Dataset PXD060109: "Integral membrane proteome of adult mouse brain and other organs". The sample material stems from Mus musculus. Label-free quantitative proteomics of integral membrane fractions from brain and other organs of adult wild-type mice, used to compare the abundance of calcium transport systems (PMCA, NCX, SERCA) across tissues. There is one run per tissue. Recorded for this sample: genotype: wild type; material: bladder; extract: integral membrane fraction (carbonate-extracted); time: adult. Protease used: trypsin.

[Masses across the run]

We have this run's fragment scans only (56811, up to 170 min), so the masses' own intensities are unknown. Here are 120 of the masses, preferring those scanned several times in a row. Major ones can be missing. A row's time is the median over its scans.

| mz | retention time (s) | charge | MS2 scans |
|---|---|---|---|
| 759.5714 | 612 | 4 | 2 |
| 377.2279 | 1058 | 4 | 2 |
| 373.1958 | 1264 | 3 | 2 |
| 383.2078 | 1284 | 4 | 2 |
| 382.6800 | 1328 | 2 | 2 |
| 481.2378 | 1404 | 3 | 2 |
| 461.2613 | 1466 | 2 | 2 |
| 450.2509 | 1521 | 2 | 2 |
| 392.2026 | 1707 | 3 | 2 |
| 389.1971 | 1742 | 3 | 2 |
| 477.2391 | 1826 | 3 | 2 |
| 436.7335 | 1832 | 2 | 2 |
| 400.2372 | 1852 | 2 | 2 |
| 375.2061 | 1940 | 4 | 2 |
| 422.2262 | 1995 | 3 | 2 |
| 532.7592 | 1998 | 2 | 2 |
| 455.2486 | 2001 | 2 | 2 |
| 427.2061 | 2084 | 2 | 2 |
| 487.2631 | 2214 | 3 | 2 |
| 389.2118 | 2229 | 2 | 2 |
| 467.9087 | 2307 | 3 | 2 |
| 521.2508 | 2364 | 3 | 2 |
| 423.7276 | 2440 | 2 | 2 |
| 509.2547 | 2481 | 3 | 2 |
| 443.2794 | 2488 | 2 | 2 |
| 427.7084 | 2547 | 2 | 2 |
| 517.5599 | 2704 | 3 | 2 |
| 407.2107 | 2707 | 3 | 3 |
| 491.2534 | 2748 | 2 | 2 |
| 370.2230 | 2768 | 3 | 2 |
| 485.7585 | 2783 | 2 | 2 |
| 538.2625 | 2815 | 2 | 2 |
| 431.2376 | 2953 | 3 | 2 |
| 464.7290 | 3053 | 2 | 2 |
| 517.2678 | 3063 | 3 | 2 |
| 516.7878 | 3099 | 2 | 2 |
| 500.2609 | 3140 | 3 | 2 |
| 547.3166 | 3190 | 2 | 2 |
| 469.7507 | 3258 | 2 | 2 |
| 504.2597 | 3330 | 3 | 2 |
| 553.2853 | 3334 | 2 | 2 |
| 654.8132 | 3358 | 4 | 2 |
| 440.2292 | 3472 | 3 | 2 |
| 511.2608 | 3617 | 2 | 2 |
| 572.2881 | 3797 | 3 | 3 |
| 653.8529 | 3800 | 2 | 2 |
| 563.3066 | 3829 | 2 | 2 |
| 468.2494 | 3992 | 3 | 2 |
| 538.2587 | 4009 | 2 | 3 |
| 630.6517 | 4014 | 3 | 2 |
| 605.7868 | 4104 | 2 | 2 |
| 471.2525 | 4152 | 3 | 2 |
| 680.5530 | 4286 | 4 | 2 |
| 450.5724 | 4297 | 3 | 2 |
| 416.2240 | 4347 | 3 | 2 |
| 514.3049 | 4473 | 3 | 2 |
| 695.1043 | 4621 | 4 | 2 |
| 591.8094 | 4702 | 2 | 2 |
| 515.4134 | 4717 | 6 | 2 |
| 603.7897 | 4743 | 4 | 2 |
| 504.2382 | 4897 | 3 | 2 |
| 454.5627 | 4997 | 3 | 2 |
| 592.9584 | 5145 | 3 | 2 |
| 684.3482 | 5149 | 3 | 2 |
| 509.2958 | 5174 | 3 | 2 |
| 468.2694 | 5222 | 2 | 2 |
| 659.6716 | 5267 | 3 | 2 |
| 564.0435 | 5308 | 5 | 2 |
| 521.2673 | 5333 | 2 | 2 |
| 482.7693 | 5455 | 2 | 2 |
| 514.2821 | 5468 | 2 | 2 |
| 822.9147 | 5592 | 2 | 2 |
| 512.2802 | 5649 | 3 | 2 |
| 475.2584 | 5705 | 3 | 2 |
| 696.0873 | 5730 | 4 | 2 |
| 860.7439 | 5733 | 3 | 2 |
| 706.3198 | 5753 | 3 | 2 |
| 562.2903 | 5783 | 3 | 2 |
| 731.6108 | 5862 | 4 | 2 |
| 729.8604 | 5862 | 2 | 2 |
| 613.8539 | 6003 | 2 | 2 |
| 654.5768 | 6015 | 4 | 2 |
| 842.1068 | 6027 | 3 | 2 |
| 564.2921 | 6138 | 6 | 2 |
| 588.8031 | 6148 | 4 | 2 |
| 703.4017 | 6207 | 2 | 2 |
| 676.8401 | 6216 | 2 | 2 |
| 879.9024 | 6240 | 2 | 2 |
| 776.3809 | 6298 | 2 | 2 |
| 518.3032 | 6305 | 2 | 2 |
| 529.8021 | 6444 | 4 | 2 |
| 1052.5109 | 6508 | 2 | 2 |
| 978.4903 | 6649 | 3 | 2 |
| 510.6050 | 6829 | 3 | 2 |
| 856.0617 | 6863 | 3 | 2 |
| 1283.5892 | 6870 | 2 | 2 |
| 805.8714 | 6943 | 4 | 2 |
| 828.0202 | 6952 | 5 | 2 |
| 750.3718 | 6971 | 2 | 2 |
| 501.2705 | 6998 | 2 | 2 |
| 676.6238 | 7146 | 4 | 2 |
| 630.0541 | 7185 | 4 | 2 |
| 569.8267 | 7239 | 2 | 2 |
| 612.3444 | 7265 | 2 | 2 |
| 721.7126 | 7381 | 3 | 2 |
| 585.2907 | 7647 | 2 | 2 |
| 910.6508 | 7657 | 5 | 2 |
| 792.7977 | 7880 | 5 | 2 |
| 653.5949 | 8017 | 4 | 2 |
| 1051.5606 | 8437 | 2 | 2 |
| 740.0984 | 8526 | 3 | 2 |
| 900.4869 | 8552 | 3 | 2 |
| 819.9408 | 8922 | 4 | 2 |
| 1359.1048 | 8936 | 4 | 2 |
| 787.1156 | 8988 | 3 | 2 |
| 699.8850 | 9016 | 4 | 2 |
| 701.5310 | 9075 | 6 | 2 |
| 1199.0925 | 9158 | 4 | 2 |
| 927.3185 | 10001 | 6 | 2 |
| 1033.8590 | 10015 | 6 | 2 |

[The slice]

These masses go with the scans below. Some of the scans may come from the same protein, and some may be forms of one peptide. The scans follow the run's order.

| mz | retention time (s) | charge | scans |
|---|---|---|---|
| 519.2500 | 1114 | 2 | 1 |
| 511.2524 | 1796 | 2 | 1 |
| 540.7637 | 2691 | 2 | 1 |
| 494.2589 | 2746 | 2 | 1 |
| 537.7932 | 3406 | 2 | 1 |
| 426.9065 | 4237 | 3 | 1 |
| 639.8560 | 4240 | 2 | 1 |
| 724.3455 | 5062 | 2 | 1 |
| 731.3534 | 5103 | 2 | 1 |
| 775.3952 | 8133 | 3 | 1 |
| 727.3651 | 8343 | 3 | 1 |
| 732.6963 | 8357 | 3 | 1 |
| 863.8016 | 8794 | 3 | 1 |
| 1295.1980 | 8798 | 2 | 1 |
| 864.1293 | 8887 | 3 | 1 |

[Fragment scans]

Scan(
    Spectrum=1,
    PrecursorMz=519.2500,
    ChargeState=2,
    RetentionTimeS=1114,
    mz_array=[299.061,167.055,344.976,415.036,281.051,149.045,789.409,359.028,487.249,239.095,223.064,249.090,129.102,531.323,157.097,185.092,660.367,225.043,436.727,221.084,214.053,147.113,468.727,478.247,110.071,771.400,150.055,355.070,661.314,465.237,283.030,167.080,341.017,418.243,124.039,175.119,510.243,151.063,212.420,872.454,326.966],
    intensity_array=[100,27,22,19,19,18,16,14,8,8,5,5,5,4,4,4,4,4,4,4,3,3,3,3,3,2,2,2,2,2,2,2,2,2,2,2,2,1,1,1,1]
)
Putative IDs:
1. TM[Oxidation]EEIRDK (prob. 90%)
From: Keratin, type I cytoskeletal 15 (Krt15, Q61414) (or a close relative), a common contaminant
Ions assigned: 129.102 y1-H2O+, 147.113 y1+, 185.092 b2-CH4SO+, 249.090 b2+, 418.243 y3+, 436.727 y7-CH4SO++, 468.727 y7++, 487.249 prec-CH4SO++, 510.243 prec-H2O++, 531.323 y4+, 660.367 y5+, 771.400 y6-H2O+, 789.409 y6+

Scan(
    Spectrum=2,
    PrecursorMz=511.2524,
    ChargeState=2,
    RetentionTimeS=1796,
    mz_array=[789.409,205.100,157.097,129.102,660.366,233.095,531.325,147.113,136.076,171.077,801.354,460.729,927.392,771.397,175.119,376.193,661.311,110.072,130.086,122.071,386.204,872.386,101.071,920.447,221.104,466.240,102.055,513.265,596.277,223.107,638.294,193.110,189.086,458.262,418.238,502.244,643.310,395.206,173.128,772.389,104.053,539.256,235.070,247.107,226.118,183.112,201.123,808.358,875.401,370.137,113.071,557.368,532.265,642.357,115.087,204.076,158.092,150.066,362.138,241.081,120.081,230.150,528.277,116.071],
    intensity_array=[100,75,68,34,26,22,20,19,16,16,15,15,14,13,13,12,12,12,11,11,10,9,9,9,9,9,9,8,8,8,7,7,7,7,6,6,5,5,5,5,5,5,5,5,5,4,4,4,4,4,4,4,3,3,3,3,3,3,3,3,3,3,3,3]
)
Compared with scan 1, the neutral mass is about 16.00 Da lighter. The peaks in common include that scan's y1+, y3+, y4+, y5+ and y6+. Moved by the same mass, divided by the ion's charge: that scan's b2+ to 233.095, y7++ to 460.729.
Putative IDs:
1. TMEEIRDK (prob. 99%)
From: Keratin, type I cytoskeletal 15 (Krt15, Q61414) (or a close relative), a common contaminant
Ions assigned: 102.055 imm E, 104.053 imm M, 129.102 y1-H2O+, 130.086 y1-NH3+, 147.113 y1+, 205.100 a2+, 233.095 b2+, 362.138 b3+, 386.204 y6-H2O++, 395.206 y6++, 418.238 y3+, 460.729 y7++, 502.244 prec-H2O++, 528.277 internal EEIR, 531.325 y4+, 642.357 y5-H2O+, 660.366 y5+, 771.397 y6-H2O+, 772.389 y6-NH3+, 789.409 y6+, 875.401 b7+, 920.447 y7+

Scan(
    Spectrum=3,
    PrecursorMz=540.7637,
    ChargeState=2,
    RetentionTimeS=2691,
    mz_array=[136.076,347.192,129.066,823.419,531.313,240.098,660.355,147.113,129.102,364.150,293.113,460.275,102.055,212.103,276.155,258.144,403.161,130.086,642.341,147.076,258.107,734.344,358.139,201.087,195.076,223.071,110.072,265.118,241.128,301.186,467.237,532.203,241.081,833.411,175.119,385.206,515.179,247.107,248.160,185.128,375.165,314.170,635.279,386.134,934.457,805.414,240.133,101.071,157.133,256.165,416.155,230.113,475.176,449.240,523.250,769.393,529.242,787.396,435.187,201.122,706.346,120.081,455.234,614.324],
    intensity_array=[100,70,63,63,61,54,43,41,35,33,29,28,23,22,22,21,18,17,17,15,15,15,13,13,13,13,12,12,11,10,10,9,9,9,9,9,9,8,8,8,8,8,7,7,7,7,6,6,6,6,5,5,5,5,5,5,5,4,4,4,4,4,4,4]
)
Putative IDs:
1. EQYEAIAEK (prob. 50%)
2. EQYEALAEK (prob. 50%)
Mass alone cannot separate the I and L versions.
From: Keratin, type I cytoskeletal 15 (Krt15, Q61414) (or a close relative), a common contaminant
Ions assigned for the first candidate: 101.071 imm Q, 102.055 a1+, 129.102 y1-H2O+, 130.086 y1-NH3+, 136.076 imm Y, 147.113 y1+, 157.133 internal AI-CO, 185.128 internal AI, 201.087 internal EA, 230.113 a2+, 240.098 b2-H2O+, 241.081 b2-NH3+, 256.165 internal AIA, 258.107 b2+, 258.144 y2-H2O+, 265.118 internal YE-CO, 276.155 y2+, 293.113 internal YE, 314.170 internal EAI, 347.192 y3+, 364.150 internal YEA, 385.206 internal EAIA, 403.161 b3-H2O+, 460.275 y4+, 467.237 y8-H2O++, 531.313 y5+, 532.203 b4-H2O+, 642.341 y6-H2O+, 660.355 y6+, 805.414 y7-H2O+, 823.419 y7+, 934.457 y8-NH3+

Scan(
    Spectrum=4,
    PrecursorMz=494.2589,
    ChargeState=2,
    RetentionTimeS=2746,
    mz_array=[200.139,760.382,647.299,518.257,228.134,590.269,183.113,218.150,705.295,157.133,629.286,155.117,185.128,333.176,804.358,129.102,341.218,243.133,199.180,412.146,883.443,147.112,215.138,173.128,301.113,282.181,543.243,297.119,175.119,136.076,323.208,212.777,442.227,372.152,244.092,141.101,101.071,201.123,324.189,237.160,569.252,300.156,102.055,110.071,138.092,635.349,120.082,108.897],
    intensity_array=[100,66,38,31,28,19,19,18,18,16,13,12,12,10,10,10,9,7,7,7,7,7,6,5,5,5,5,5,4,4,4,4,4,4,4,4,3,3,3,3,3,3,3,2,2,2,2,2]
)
Putative IDs:
1. NLLEGQDAK (prob. 99%)
From: Keratin, type I cytoskeletal 15 (Krt15, Q61414) (or a close relative), a common contaminant
Ions assigned: 101.071 imm Q, 102.055 imm E, 129.102 y1-H2O+, 147.112 y1+, 200.139 a2+, 201.123 y2-NH3+, 215.138 internal LE-CO, 218.150 y2+, 228.134 b2+, 243.133 internal LE, 244.092 internal QD, 300.156 internal LEG, 301.113 internal GQD, 323.208 b3-H2O+, 324.189 b3-NH3+, 333.176 y3+, 341.218 b3+, 372.152 internal GQDA, 518.257 y5+, 629.286 y6-H2O+, 647.299 y6+, 760.382 y7+

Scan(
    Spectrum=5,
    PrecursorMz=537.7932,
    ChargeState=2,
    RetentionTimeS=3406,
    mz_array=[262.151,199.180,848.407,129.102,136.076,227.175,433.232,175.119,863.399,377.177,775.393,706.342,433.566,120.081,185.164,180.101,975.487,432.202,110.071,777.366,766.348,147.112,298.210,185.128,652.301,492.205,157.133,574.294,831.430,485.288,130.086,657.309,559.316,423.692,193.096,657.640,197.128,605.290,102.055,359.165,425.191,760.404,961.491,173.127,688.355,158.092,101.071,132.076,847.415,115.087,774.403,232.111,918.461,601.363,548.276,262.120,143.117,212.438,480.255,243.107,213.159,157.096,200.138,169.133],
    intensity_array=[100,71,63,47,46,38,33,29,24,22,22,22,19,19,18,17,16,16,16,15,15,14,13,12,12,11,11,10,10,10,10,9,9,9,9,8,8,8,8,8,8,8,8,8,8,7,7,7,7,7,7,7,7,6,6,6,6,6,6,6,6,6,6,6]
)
Putative IDs:
1. ILAATIDN[Deamidated]SR (prob. 99%)
From: Keratin, type I cytoskeletal 15 (Krt15, Q61414) (or a close relative), a common contaminant
Ions assigned: 157.133 internal LA-CO, 158.092 y1-NH3+, 175.119 y1+, 185.128 internal LA, 199.180 a2+, 227.175 b2+, 262.151 y2+, 298.210 b3+, 359.165 y3-H2O+, 377.177 y3+, 492.205 y4+, 605.290 y5+, 706.342 y6+, 777.366 y7+, 848.407 y8+, 961.491 y9+

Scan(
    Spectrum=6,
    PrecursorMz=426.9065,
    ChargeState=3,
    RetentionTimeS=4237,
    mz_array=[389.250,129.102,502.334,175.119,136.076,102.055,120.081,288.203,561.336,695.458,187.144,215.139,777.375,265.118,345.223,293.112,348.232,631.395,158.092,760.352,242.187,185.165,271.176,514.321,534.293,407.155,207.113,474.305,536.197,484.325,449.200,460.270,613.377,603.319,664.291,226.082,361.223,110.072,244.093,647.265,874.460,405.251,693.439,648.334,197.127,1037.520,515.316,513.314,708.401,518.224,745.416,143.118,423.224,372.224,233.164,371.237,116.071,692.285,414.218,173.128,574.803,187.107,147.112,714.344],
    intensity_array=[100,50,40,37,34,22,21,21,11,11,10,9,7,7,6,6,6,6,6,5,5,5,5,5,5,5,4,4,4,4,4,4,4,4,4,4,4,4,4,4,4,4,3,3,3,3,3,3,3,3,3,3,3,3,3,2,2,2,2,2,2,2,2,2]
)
Putative IDs:
1. LKYENELTLR (prob. 98%)
From: Keratin, type I cytoskeletal 15 (Krt15, Q61414) (or a close relative), a common contaminant
Ions assigned: 102.055 imm E, 136.076 imm Y, 158.092 y1-NH3+, 175.119 y1+, 187.144 internal LT-CO, 197.127 internal LT-H2O, 215.139 internal LT, 226.082 internal EN-H2O, 242.187 b2+, 244.093 internal EN, 265.118 internal YE-CO, 271.176 y2-NH3+, 288.203 y2+, 293.112 internal YE, 371.237 y3-H2O+, 372.224 y3-NH3+, 389.250 y3+, 405.251 b3+, 407.155 internal YEN, 484.325 y4-H2O+, 502.334 y4+, 534.293 b4+, 536.197 internal YENE, 574.803 y9-NH3++, 648.334 b5+, 745.416 y6+, 760.352 b6-NH3+, 777.375 b6+, 874.460 y7+, 1037.520 y8+

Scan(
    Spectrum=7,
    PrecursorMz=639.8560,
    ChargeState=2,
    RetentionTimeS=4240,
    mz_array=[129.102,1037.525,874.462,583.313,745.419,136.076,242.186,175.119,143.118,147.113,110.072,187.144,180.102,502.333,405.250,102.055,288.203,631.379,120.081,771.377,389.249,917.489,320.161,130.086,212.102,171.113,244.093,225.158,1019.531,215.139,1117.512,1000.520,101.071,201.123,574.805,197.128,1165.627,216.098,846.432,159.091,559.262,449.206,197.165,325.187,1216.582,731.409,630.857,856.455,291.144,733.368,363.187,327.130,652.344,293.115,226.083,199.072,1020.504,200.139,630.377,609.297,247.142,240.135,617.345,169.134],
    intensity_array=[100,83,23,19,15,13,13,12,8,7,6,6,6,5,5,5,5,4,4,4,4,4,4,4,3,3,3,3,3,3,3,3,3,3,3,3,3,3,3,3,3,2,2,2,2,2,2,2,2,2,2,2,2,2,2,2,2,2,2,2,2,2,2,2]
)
The same neutral mass as scan 6, in a different charge state and at about the same time. The peaks in common include scan 6's b3+, y1+, y2+, y3+, y4+, y6+, y7+ and y8+.
Putative IDs:
1. LKYENELTLR (prob. 99%)
From: Keratin, type I cytoskeletal 15 (Krt15, Q61414) (or a close relative), a common contaminant
Ions assigned: 102.055 imm E, 136.076 imm Y, 175.119 y1+, 187.144 internal LT-CO, 197.128 internal LT-H2O, 215.139 internal LT, 216.098 internal EN-CO, 225.158 b2-NH3+, 226.083 internal EN-H2O, 242.186 b2+, 244.093 internal EN, 288.203 y2+, 293.115 internal YE, 389.249 y3+, 405.250 b3+, 502.333 y4+, 574.805 y9-NH3++, 583.313 y9++, 631.379 y5+, 745.419 y6+, 856.455 y7-H2O+, 874.462 y7+, 1020.504 y8-NH3+, 1037.525 y8+, 1165.627 y9+

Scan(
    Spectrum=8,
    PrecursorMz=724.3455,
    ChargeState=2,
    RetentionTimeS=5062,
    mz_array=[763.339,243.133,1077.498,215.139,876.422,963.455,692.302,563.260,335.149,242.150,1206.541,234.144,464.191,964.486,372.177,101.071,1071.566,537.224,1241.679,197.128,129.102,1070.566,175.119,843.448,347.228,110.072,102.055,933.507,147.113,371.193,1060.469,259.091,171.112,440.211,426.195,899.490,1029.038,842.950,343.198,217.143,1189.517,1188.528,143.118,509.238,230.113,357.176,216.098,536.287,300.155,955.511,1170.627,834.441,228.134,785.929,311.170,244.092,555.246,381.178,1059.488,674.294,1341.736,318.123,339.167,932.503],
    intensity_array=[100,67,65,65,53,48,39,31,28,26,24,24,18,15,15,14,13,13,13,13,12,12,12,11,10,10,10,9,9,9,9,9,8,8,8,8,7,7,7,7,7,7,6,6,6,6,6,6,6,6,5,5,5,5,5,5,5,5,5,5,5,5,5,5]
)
Putative IDs:
1. AGLENSLAEVEC[Carbamidomethyl]R (prob. 99%)
From: Keratin, type I cytoskeletal 15 (Krt15, Q61414) (or a close relative), a common contaminant
Ions assigned: 101.071 a2+, 102.055 imm E, 143.118 internal GL-CO, 171.112 internal GL, 175.119 y1+, 215.139 internal LE-CO, 216.098 internal EN-CO, 242.150 b3+, 243.133 internal LE, 244.092 internal EN, 300.155 internal GLE, 318.123 y2-NH3+, 335.149 y2+, 339.167 internal LEN-H2O, 343.198 a4+, 357.176 internal LEN, 371.193 b4+, 464.191 y3+, 555.246 b6-NH3+, 563.260 y4+, 674.294 y5-H2O+, 692.302 y5+, 763.339 y6+, 876.422 y7+, 963.455 y8+, 1059.488 y9-H2O+, 1060.469 y9-NH3+, 1077.498 y9+, 1188.528 y10-H2O+, 1189.517 y10-NH3+, 1206.541 y10+

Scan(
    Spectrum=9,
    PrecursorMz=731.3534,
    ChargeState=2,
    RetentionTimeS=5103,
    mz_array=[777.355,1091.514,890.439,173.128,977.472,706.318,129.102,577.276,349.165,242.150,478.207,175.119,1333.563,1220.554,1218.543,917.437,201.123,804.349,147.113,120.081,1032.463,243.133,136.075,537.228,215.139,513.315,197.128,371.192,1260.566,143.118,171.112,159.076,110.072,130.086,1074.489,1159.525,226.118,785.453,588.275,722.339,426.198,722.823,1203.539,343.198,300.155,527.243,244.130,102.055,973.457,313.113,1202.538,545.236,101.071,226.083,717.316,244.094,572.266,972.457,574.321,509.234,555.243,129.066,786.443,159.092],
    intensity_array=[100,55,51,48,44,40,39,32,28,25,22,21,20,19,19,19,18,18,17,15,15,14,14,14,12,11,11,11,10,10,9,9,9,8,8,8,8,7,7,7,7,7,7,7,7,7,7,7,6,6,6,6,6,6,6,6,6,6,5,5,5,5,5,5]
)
Against scan 8, this peptide measures about 14.02 Da heavier. The peaks in common include scan 8's b3+, b4+ and y1+. Moved by the same mass: scan 8's y2+ to 349.165, y3+ to 478.207, y4+ to 577.276, y5+ to 706.318, y6+ to 777.355.
Putative IDs:
1. AGLENSLAEVEC[Propionamide]R (prob. 90%)
From: Keratin, type I cytoskeletal 15 (Krt15, Q61414) (or a close relative), a common contaminant
Ions assigned: 101.071 a2+, 102.055 imm E, 129.066 b2+, 143.118 internal GL-CO, 171.112 internal GL, 173.128 internal SL-CO, 175.119 y1+, 201.123 internal SL, 215.139 internal LE-CO, 226.083 internal EN-H2O, 242.150 b3+, 243.133 internal LE, 244.094 internal EN, 300.155 internal GLE, 343.198 a4+, 349.165 y2+, 371.192 b4+, 478.207 y3+, 555.243 b6-NH3+, 572.266 b6+, 577.276 y4+, 706.318 y5+, 777.355 y6+, 890.439 y7+, 977.472 y8+, 1074.489 y9-NH3+, 1091.514 y9+, 1202.538 y10-H2O+, 1203.539 y10-NH3+, 1220.554 y10+

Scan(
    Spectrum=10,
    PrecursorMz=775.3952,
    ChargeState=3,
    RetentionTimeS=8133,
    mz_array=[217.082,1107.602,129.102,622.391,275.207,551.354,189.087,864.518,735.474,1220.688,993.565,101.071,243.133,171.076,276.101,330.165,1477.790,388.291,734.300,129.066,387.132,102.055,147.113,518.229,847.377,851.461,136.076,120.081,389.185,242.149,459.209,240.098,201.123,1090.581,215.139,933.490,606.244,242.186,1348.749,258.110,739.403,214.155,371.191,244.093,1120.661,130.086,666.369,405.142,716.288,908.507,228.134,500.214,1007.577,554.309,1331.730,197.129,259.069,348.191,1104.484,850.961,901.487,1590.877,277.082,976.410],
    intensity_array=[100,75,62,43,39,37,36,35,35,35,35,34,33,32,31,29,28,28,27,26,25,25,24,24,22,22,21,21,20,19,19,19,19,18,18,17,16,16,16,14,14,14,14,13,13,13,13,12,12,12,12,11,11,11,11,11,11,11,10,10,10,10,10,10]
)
Putative IDs:
1. TDLEM[Oxidation]QIEQLNEELAYLKK (prob. 99%)
From: Keratin, type I cytoskeletal 15 (Krt15, Q61414) (or a close relative), a common contaminant
Ions assigned: 101.071 imm Q, 102.055 imm E, 129.102 y1-H2O+, 130.086 y1-NH3+, 136.076 imm Y, 147.113 y1+, 189.087 a2+, 214.155 internal QI-CO, 215.139 internal LE-CO, 217.082 b2+, 228.134 internal LN, 240.098 internal EQ-H2O, 242.149 internal QI, 242.186 internal LK, 243.133 internal LE, 244.093 internal NE, 258.110 internal EQ, 275.207 y2+, 276.101 internal M[Oxidation]Q, 330.165 b3+, 348.191 internal LAY, 371.191 internal QIE, 387.132 internal EM[Oxidation]Q-H2O, 388.291 y3+, 389.185 internal M[Oxidation]QI, 405.142 internal EM[Oxidation]Q, 459.209 b4+, 518.229 internal LEM[Oxidation]Q, 551.354 y4+, 554.309 y9++, 606.244 b5+, 622.391 y5+, 666.369 y11-NH3++, 716.288 b6-H2O+, 734.300 b6+, 735.474 y6+, 739.403 y12++, 847.377 b7+, 850.961 y14-H2O++, 851.461 y14-NH3++, 864.518 y7+, 901.487 y15-CH4SO++, 933.490 y15++, 993.565 y8+, 1090.581 y9-NH3+, 1104.484 b9+, 1107.602 y9+, 1220.688 y10+, 1331.730 y11-NH3+, 1348.749 y11+, 1477.790 y12+, 1590.877 y13+

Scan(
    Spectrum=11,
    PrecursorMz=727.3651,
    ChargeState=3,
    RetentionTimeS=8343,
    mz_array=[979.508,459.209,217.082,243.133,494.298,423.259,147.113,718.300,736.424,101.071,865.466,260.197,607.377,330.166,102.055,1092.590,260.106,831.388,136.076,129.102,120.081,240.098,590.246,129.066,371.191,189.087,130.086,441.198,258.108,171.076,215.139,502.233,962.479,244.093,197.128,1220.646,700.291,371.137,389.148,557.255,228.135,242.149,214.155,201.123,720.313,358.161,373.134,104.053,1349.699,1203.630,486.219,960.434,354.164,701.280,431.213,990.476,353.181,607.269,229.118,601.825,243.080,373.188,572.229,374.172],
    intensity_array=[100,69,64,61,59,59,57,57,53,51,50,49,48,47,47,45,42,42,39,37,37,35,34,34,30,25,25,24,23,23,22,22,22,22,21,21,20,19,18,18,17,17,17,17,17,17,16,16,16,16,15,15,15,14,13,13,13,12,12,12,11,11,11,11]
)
Relative to scan 10, this peptide measures about 144.09 Da lighter. Shared peaks include scan 10's b2+, b3+, b4+ and y1+.
Putative IDs:
1. TDLEMQIEQLNEELAYLK (prob. 99%)
From: Keratin, type I cytoskeletal 15 (Krt15, Q61414) (or a close relative), a common contaminant
Ions assigned: 101.071 imm Q, 102.055 imm E, 104.053 imm M, 129.102 y1-H2O+, 130.086 y1-NH3+, 136.076 imm Y, 147.113 y1+, 189.087 a2+, 201.123 internal DL-CO, 214.155 internal QI-CO, 215.139 internal LE-CO, 217.082 b2+, 228.135 internal LN, 229.118 internal DL, 240.098 internal EQ-H2O, 242.149 internal QI, 243.133 internal LE, 244.093 internal NE, 258.108 internal EQ, 260.106 internal MQ, 260.197 y2+, 330.166 b3+, 353.181 internal QIE-H2O, 358.161 internal DLE, 371.137 internal EMQ-H2O, 371.191 internal QIE, 373.134 internal NEE, 373.188 internal MQI, 374.172 internal LEM, 389.148 internal EMQ, 423.259 y3+, 431.213 a4+, 441.198 b4-H2O+, 459.209 b4+, 486.219 internal LNEE, 494.298 y4+, 502.233 internal LEMQ, 590.246 b5+, 601.825 y10-H2O++, 607.377 y5+, 700.291 b6-H2O+, 701.280 b6-NH3+, 718.300 b6+, 736.424 y6+, 831.388 b7+, 865.466 y7+, 960.434 b8+, 962.479 y8-NH3+, 979.508 y8+, 1092.590 y9+, 1203.630 y10-NH3+, 1220.646 y10+, 1349.699 y11+

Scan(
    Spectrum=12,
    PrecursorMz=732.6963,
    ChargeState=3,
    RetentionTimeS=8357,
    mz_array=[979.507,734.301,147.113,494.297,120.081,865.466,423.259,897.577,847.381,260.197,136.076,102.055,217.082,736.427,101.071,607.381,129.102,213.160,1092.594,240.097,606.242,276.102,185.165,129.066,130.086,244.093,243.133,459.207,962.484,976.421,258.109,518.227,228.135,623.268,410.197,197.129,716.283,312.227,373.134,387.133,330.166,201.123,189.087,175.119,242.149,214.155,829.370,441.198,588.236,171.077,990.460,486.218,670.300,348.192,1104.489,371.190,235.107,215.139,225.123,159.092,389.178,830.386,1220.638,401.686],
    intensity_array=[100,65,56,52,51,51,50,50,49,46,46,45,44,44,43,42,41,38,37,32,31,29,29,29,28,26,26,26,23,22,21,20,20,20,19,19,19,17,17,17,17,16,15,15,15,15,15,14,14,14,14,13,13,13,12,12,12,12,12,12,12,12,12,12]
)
Relative to scan 11, the neutral mass is about 15.99 Da heavier. Shared peaks include scan 11's y2+, y3+, y4+, y5+, y6+, y7+, y8+ and y9+. Moved by the same mass: scan 11's b5+ to 606.242, b6+ to 734.301, b7+ to 847.381, b8+ to 976.421.
Putative IDs:
1. TDLEM[Oxidation]QIEQLNEELAYLK (prob. 99%)
From: Keratin, type I cytoskeletal 15 (Krt15, Q61414) (or a close relative), a common contaminant
Ions assigned: 101.071 imm Q, 102.055 imm E, 129.102 y1-H2O+, 130.086 y1-NH3+, 136.076 imm Y, 147.113 y1+, 189.087 a2+, 214.155 internal QI-CO, 215.139 internal LE-CO, 217.082 b2+, 225.123 internal LE-H2O, 228.135 internal LN, 235.107 internal AY, 240.097 internal EQ-H2O, 242.149 internal QI, 243.133 internal LE, 244.093 internal NE, 258.109 internal EQ, 260.197 y2+, 276.102 internal M[Oxidation]Q, 330.166 b3+, 348.192 internal LAY, 371.190 internal QIE, 373.134 internal NEE, 423.259 y3+, 441.198 b4-H2O+, 459.207 b4+, 486.218 internal LNEE, 494.297 y4+, 518.227 internal LEM[Oxidation]Q, 588.236 b5-H2O+, 606.242 b5+, 607.381 y5+, 670.300 b6-CH4SO+, 734.301 b6+, 736.427 y6+, 829.370 b7-H2O+, 847.381 b7+, 865.466 y7+, 962.484 y8-NH3+, 976.421 b8+, 979.507 y8+, 1092.594 y9+, 1104.489 b9+

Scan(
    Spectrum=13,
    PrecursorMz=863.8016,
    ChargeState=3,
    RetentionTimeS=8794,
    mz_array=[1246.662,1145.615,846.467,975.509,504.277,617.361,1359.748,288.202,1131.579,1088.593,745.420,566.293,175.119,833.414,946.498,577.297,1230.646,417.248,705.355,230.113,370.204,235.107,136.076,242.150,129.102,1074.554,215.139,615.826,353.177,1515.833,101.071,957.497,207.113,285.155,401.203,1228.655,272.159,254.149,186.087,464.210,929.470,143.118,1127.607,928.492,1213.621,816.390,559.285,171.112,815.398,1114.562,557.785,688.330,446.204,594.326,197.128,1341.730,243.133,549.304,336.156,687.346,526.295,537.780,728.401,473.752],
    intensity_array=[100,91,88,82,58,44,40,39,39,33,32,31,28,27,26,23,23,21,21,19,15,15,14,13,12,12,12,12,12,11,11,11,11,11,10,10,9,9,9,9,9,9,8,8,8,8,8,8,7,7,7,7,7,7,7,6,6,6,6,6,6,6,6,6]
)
Putative IDs:
1. YATQLQQIQGVITGLETQLSELR (prob. 99%)
From: Keratin, type I cytoskeletal 15 (Krt15, Q61414) (or a close relative), a common contaminant
Ions assigned: 101.071 imm Q, 136.076 imm Y, 143.118 internal GL-CO, 171.112 internal GL, 175.119 y1+, 186.087 internal QG, 197.128 internal IT-H2O, 207.113 a2+, 215.139 internal IT, 230.113 internal TQ, 235.107 b2+, 242.150 internal QL, 243.133 internal LE, 254.149 internal ITG-H2O, 272.159 internal ITG, 285.155 internal QGV, 288.202 y2+, 336.156 b3+, 401.203 internal TGLE, 417.248 y3+, 446.204 b4-H2O+, 464.210 b4+, 504.277 y4+, 549.304 a5+, 559.285 b5-H2O+, 577.297 b5+, 617.361 y5+, 687.346 b6-H2O+, 688.330 b6-NH3+, 705.355 b6+, 745.420 y6+, 815.398 b7-H2O+, 816.390 b7-NH3+, 833.414 b7+, 846.467 y7+, 928.492 b8-H2O+, 929.470 b8-NH3+, 946.498 b8+, 957.497 y8-H2O+, 975.509 y8+, 1074.554 b9+, 1088.593 y9+, 1131.579 b10+, 1145.615 y10+, 1213.621 b11-NH3+, 1228.655 y11-H2O+, 1230.646 b11+, 1246.662 y11+, 1341.730 y12-H2O+, 1359.748 y12+, 1515.833 y14+

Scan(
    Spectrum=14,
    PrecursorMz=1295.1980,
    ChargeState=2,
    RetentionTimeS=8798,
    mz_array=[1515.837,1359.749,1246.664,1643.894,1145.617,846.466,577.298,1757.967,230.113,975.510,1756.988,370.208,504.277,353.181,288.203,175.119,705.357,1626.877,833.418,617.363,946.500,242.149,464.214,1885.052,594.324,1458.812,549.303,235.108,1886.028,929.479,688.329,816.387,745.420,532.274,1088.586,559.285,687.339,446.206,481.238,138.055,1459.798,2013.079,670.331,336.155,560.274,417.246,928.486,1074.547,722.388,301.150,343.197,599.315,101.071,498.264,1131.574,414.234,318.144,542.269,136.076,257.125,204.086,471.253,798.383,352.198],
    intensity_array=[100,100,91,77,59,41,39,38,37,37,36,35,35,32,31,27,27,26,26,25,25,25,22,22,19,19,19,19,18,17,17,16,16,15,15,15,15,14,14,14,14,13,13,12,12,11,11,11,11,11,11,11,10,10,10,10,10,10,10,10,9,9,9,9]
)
Same neutral mass as scan 13, at another charge and at about the same time. Recurring here: that scan's y6+, y7+, y8+, y9+, y10+, y11+, y12+ and y14+.
Putative IDs:
1. YATQLQQIQGVITGLETQLSELR (prob. 99%)
From: Keratin, type I cytoskeletal 15 (Krt15, Q61414) (or a close relative), a common contaminant
Ions assigned: 101.071 imm Q, 136.076 imm Y, 175.119 y1+, 230.113 internal TQ, 235.108 b2+, 242.149 internal QL, 257.125 internal QQ, 288.203 y2+, 301.150 internal ATQ, 318.144 b3-H2O+, 336.155 b3+, 343.197 internal TQL, 370.208 internal QLQ, 414.234 internal ATQL, 417.246 y3+, 446.206 b4-H2O+, 464.214 b4+, 471.253 internal TQLQ, 498.264 internal QLQQ, 504.277 y4+, 549.303 a5+, 559.285 b5-H2O+, 560.274 b5-NH3+, 577.298 b5+, 617.363 y5+, 688.329 b6-NH3+, 705.357 b6+, 745.420 y6+, 816.387 b7-NH3+, 833.418 b7+, 846.466 y7+, 928.486 b8-H2O+, 929.479 b8-NH3+, 946.500 b8+, 975.510 y8+, 1088.586 y9+, 1131.574 b10+, 1145.617 y10+, 1246.664 y11+, 1359.749 y12+, 1458.812 y13+, 1515.837 y14+, 1626.877 y15-NH3+, 1643.894 y15+, 1756.988 y16+, 1885.052 y17+

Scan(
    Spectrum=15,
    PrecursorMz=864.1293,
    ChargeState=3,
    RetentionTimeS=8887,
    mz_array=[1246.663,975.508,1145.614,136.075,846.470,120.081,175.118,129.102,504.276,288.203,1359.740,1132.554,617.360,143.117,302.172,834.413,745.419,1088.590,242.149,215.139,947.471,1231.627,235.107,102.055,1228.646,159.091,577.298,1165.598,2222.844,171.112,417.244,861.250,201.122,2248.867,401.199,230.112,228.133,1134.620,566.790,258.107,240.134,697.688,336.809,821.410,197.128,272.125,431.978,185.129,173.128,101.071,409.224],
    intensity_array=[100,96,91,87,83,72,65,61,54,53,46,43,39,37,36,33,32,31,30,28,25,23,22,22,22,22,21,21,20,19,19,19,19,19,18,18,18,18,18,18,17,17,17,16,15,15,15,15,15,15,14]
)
Relative to scan 13, this peptide measures about 0.98 Da heavier. The peaks in common include that scan's y5+, y6+, y7+, y8+, y9+, y10+, y11+ and y12+. Moved by the same mass: that scan's b10+ to 1132.554, b11+ to 1231.627.
Putative IDs:
1. YATQLQ[Deamidated]QIQGVITGLETQLSELR (prob. 50%)
2. YATQLQQ[Deamidated]IQGVITGLETQLSELR (prob. 35%)
3. YATQLQQIQ[Deamidated]GVITGLETQLSELR (prob. 10%)
Localization is not certain.
From: Keratin, type I cytoskeletal 15 (Krt15, Q61414) (or a close relative), a common contaminant
Ions assigned for the first candidate: 101.071 imm Q, 102.055 imm E, 136.075 imm Y, 143.117 internal GL-CO, 171.112 internal GL, 173.128 internal LS-CO, 175.118 y1+, 197.128 internal IT-H2O, 201.122 internal LS, 215.139 internal IT, 230.112 internal TQ, 235.107 b2+, 242.149 internal QL, 258.107 internal Q[Deamidated]Q, 288.203 y2+, 401.199 internal TGLE, 417.244 y3+, 504.276 y4+, 577.298 b5+, 617.360 y5+, 745.419 y6+, 846.470 y7+, 975.508 y8+, 1088.590 y9+, 1132.554 b10+, 1145.614 y10+, 1228.646 y11-H2O+, 1231.627 b11+, 1246.663 y11+, 1359.740 y12+

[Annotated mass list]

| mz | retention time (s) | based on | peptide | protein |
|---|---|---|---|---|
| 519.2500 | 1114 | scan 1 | TM[Oxidation]EEIRDK | Krt15 (or a close relative), a contaminant |
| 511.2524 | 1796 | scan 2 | TMEEIRDK | Krt15 (or a close relative), a contaminant |
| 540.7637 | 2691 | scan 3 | EQYEAIAEK (I or L uncertain) | Krt15 (or a close relative), a contaminant |
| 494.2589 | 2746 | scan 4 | NLLEGQDAK | Krt15 (or a close relative), a contaminant |
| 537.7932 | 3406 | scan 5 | ILAATIDN[Deamidated]SR | Krt15 (or a close relative), a contaminant |
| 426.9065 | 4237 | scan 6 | LKYENELTLR | Krt15 (or a close relative), a contaminant |
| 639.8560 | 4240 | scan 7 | LKYENELTLR | Krt15 (or a close relative), a contaminant |
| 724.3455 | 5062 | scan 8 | AGLENSLAEVEC[Carbamidomethyl]R | Krt15 (or a close relative), a contaminant |
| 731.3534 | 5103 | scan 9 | AGLENSLAEVEC[Propionamide]R | Krt15 (or a close relative), a contaminant |
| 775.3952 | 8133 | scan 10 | TDLEM[Oxidation]QIEQLNEELAYLKK | Krt15 (or a close relative), a contaminant |
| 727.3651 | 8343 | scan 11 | TDLEMQIEQLNEELAYLK | Krt15 (or a close relative), a contaminant |
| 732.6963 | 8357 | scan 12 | TDLEM[Oxidation]QIEQLNEELAYLK | Krt15 (or a close relative), a contaminant |
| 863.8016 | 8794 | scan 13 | YATQLQQIQGVITGLETQLSELR | Krt15 (or a close relative), a contaminant |
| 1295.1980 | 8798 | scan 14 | YATQLQQIQGVITGLETQLSELR | Krt15 (or a close relative), a contaminant |
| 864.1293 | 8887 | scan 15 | YATQLQ[Deamidated]QIQGVITGLETQLSELR (site uncertain) | Krt15 (or a close relative), a contaminant |

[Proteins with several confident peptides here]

- Scans 1, 2, 3, 4, 5, 6, 7, 8, 9, 10, 11, 12, 13, 14 and 15: 9 peptides of Keratin, type I cytoskeletal 15 (Krt15, Q61414), a common contaminant. These scans cover residues 152-169, 186-195, 217-235, 273-281, 337-372 and 401-409 of its 452 residues. 2 of the peptides could also come from a close relative.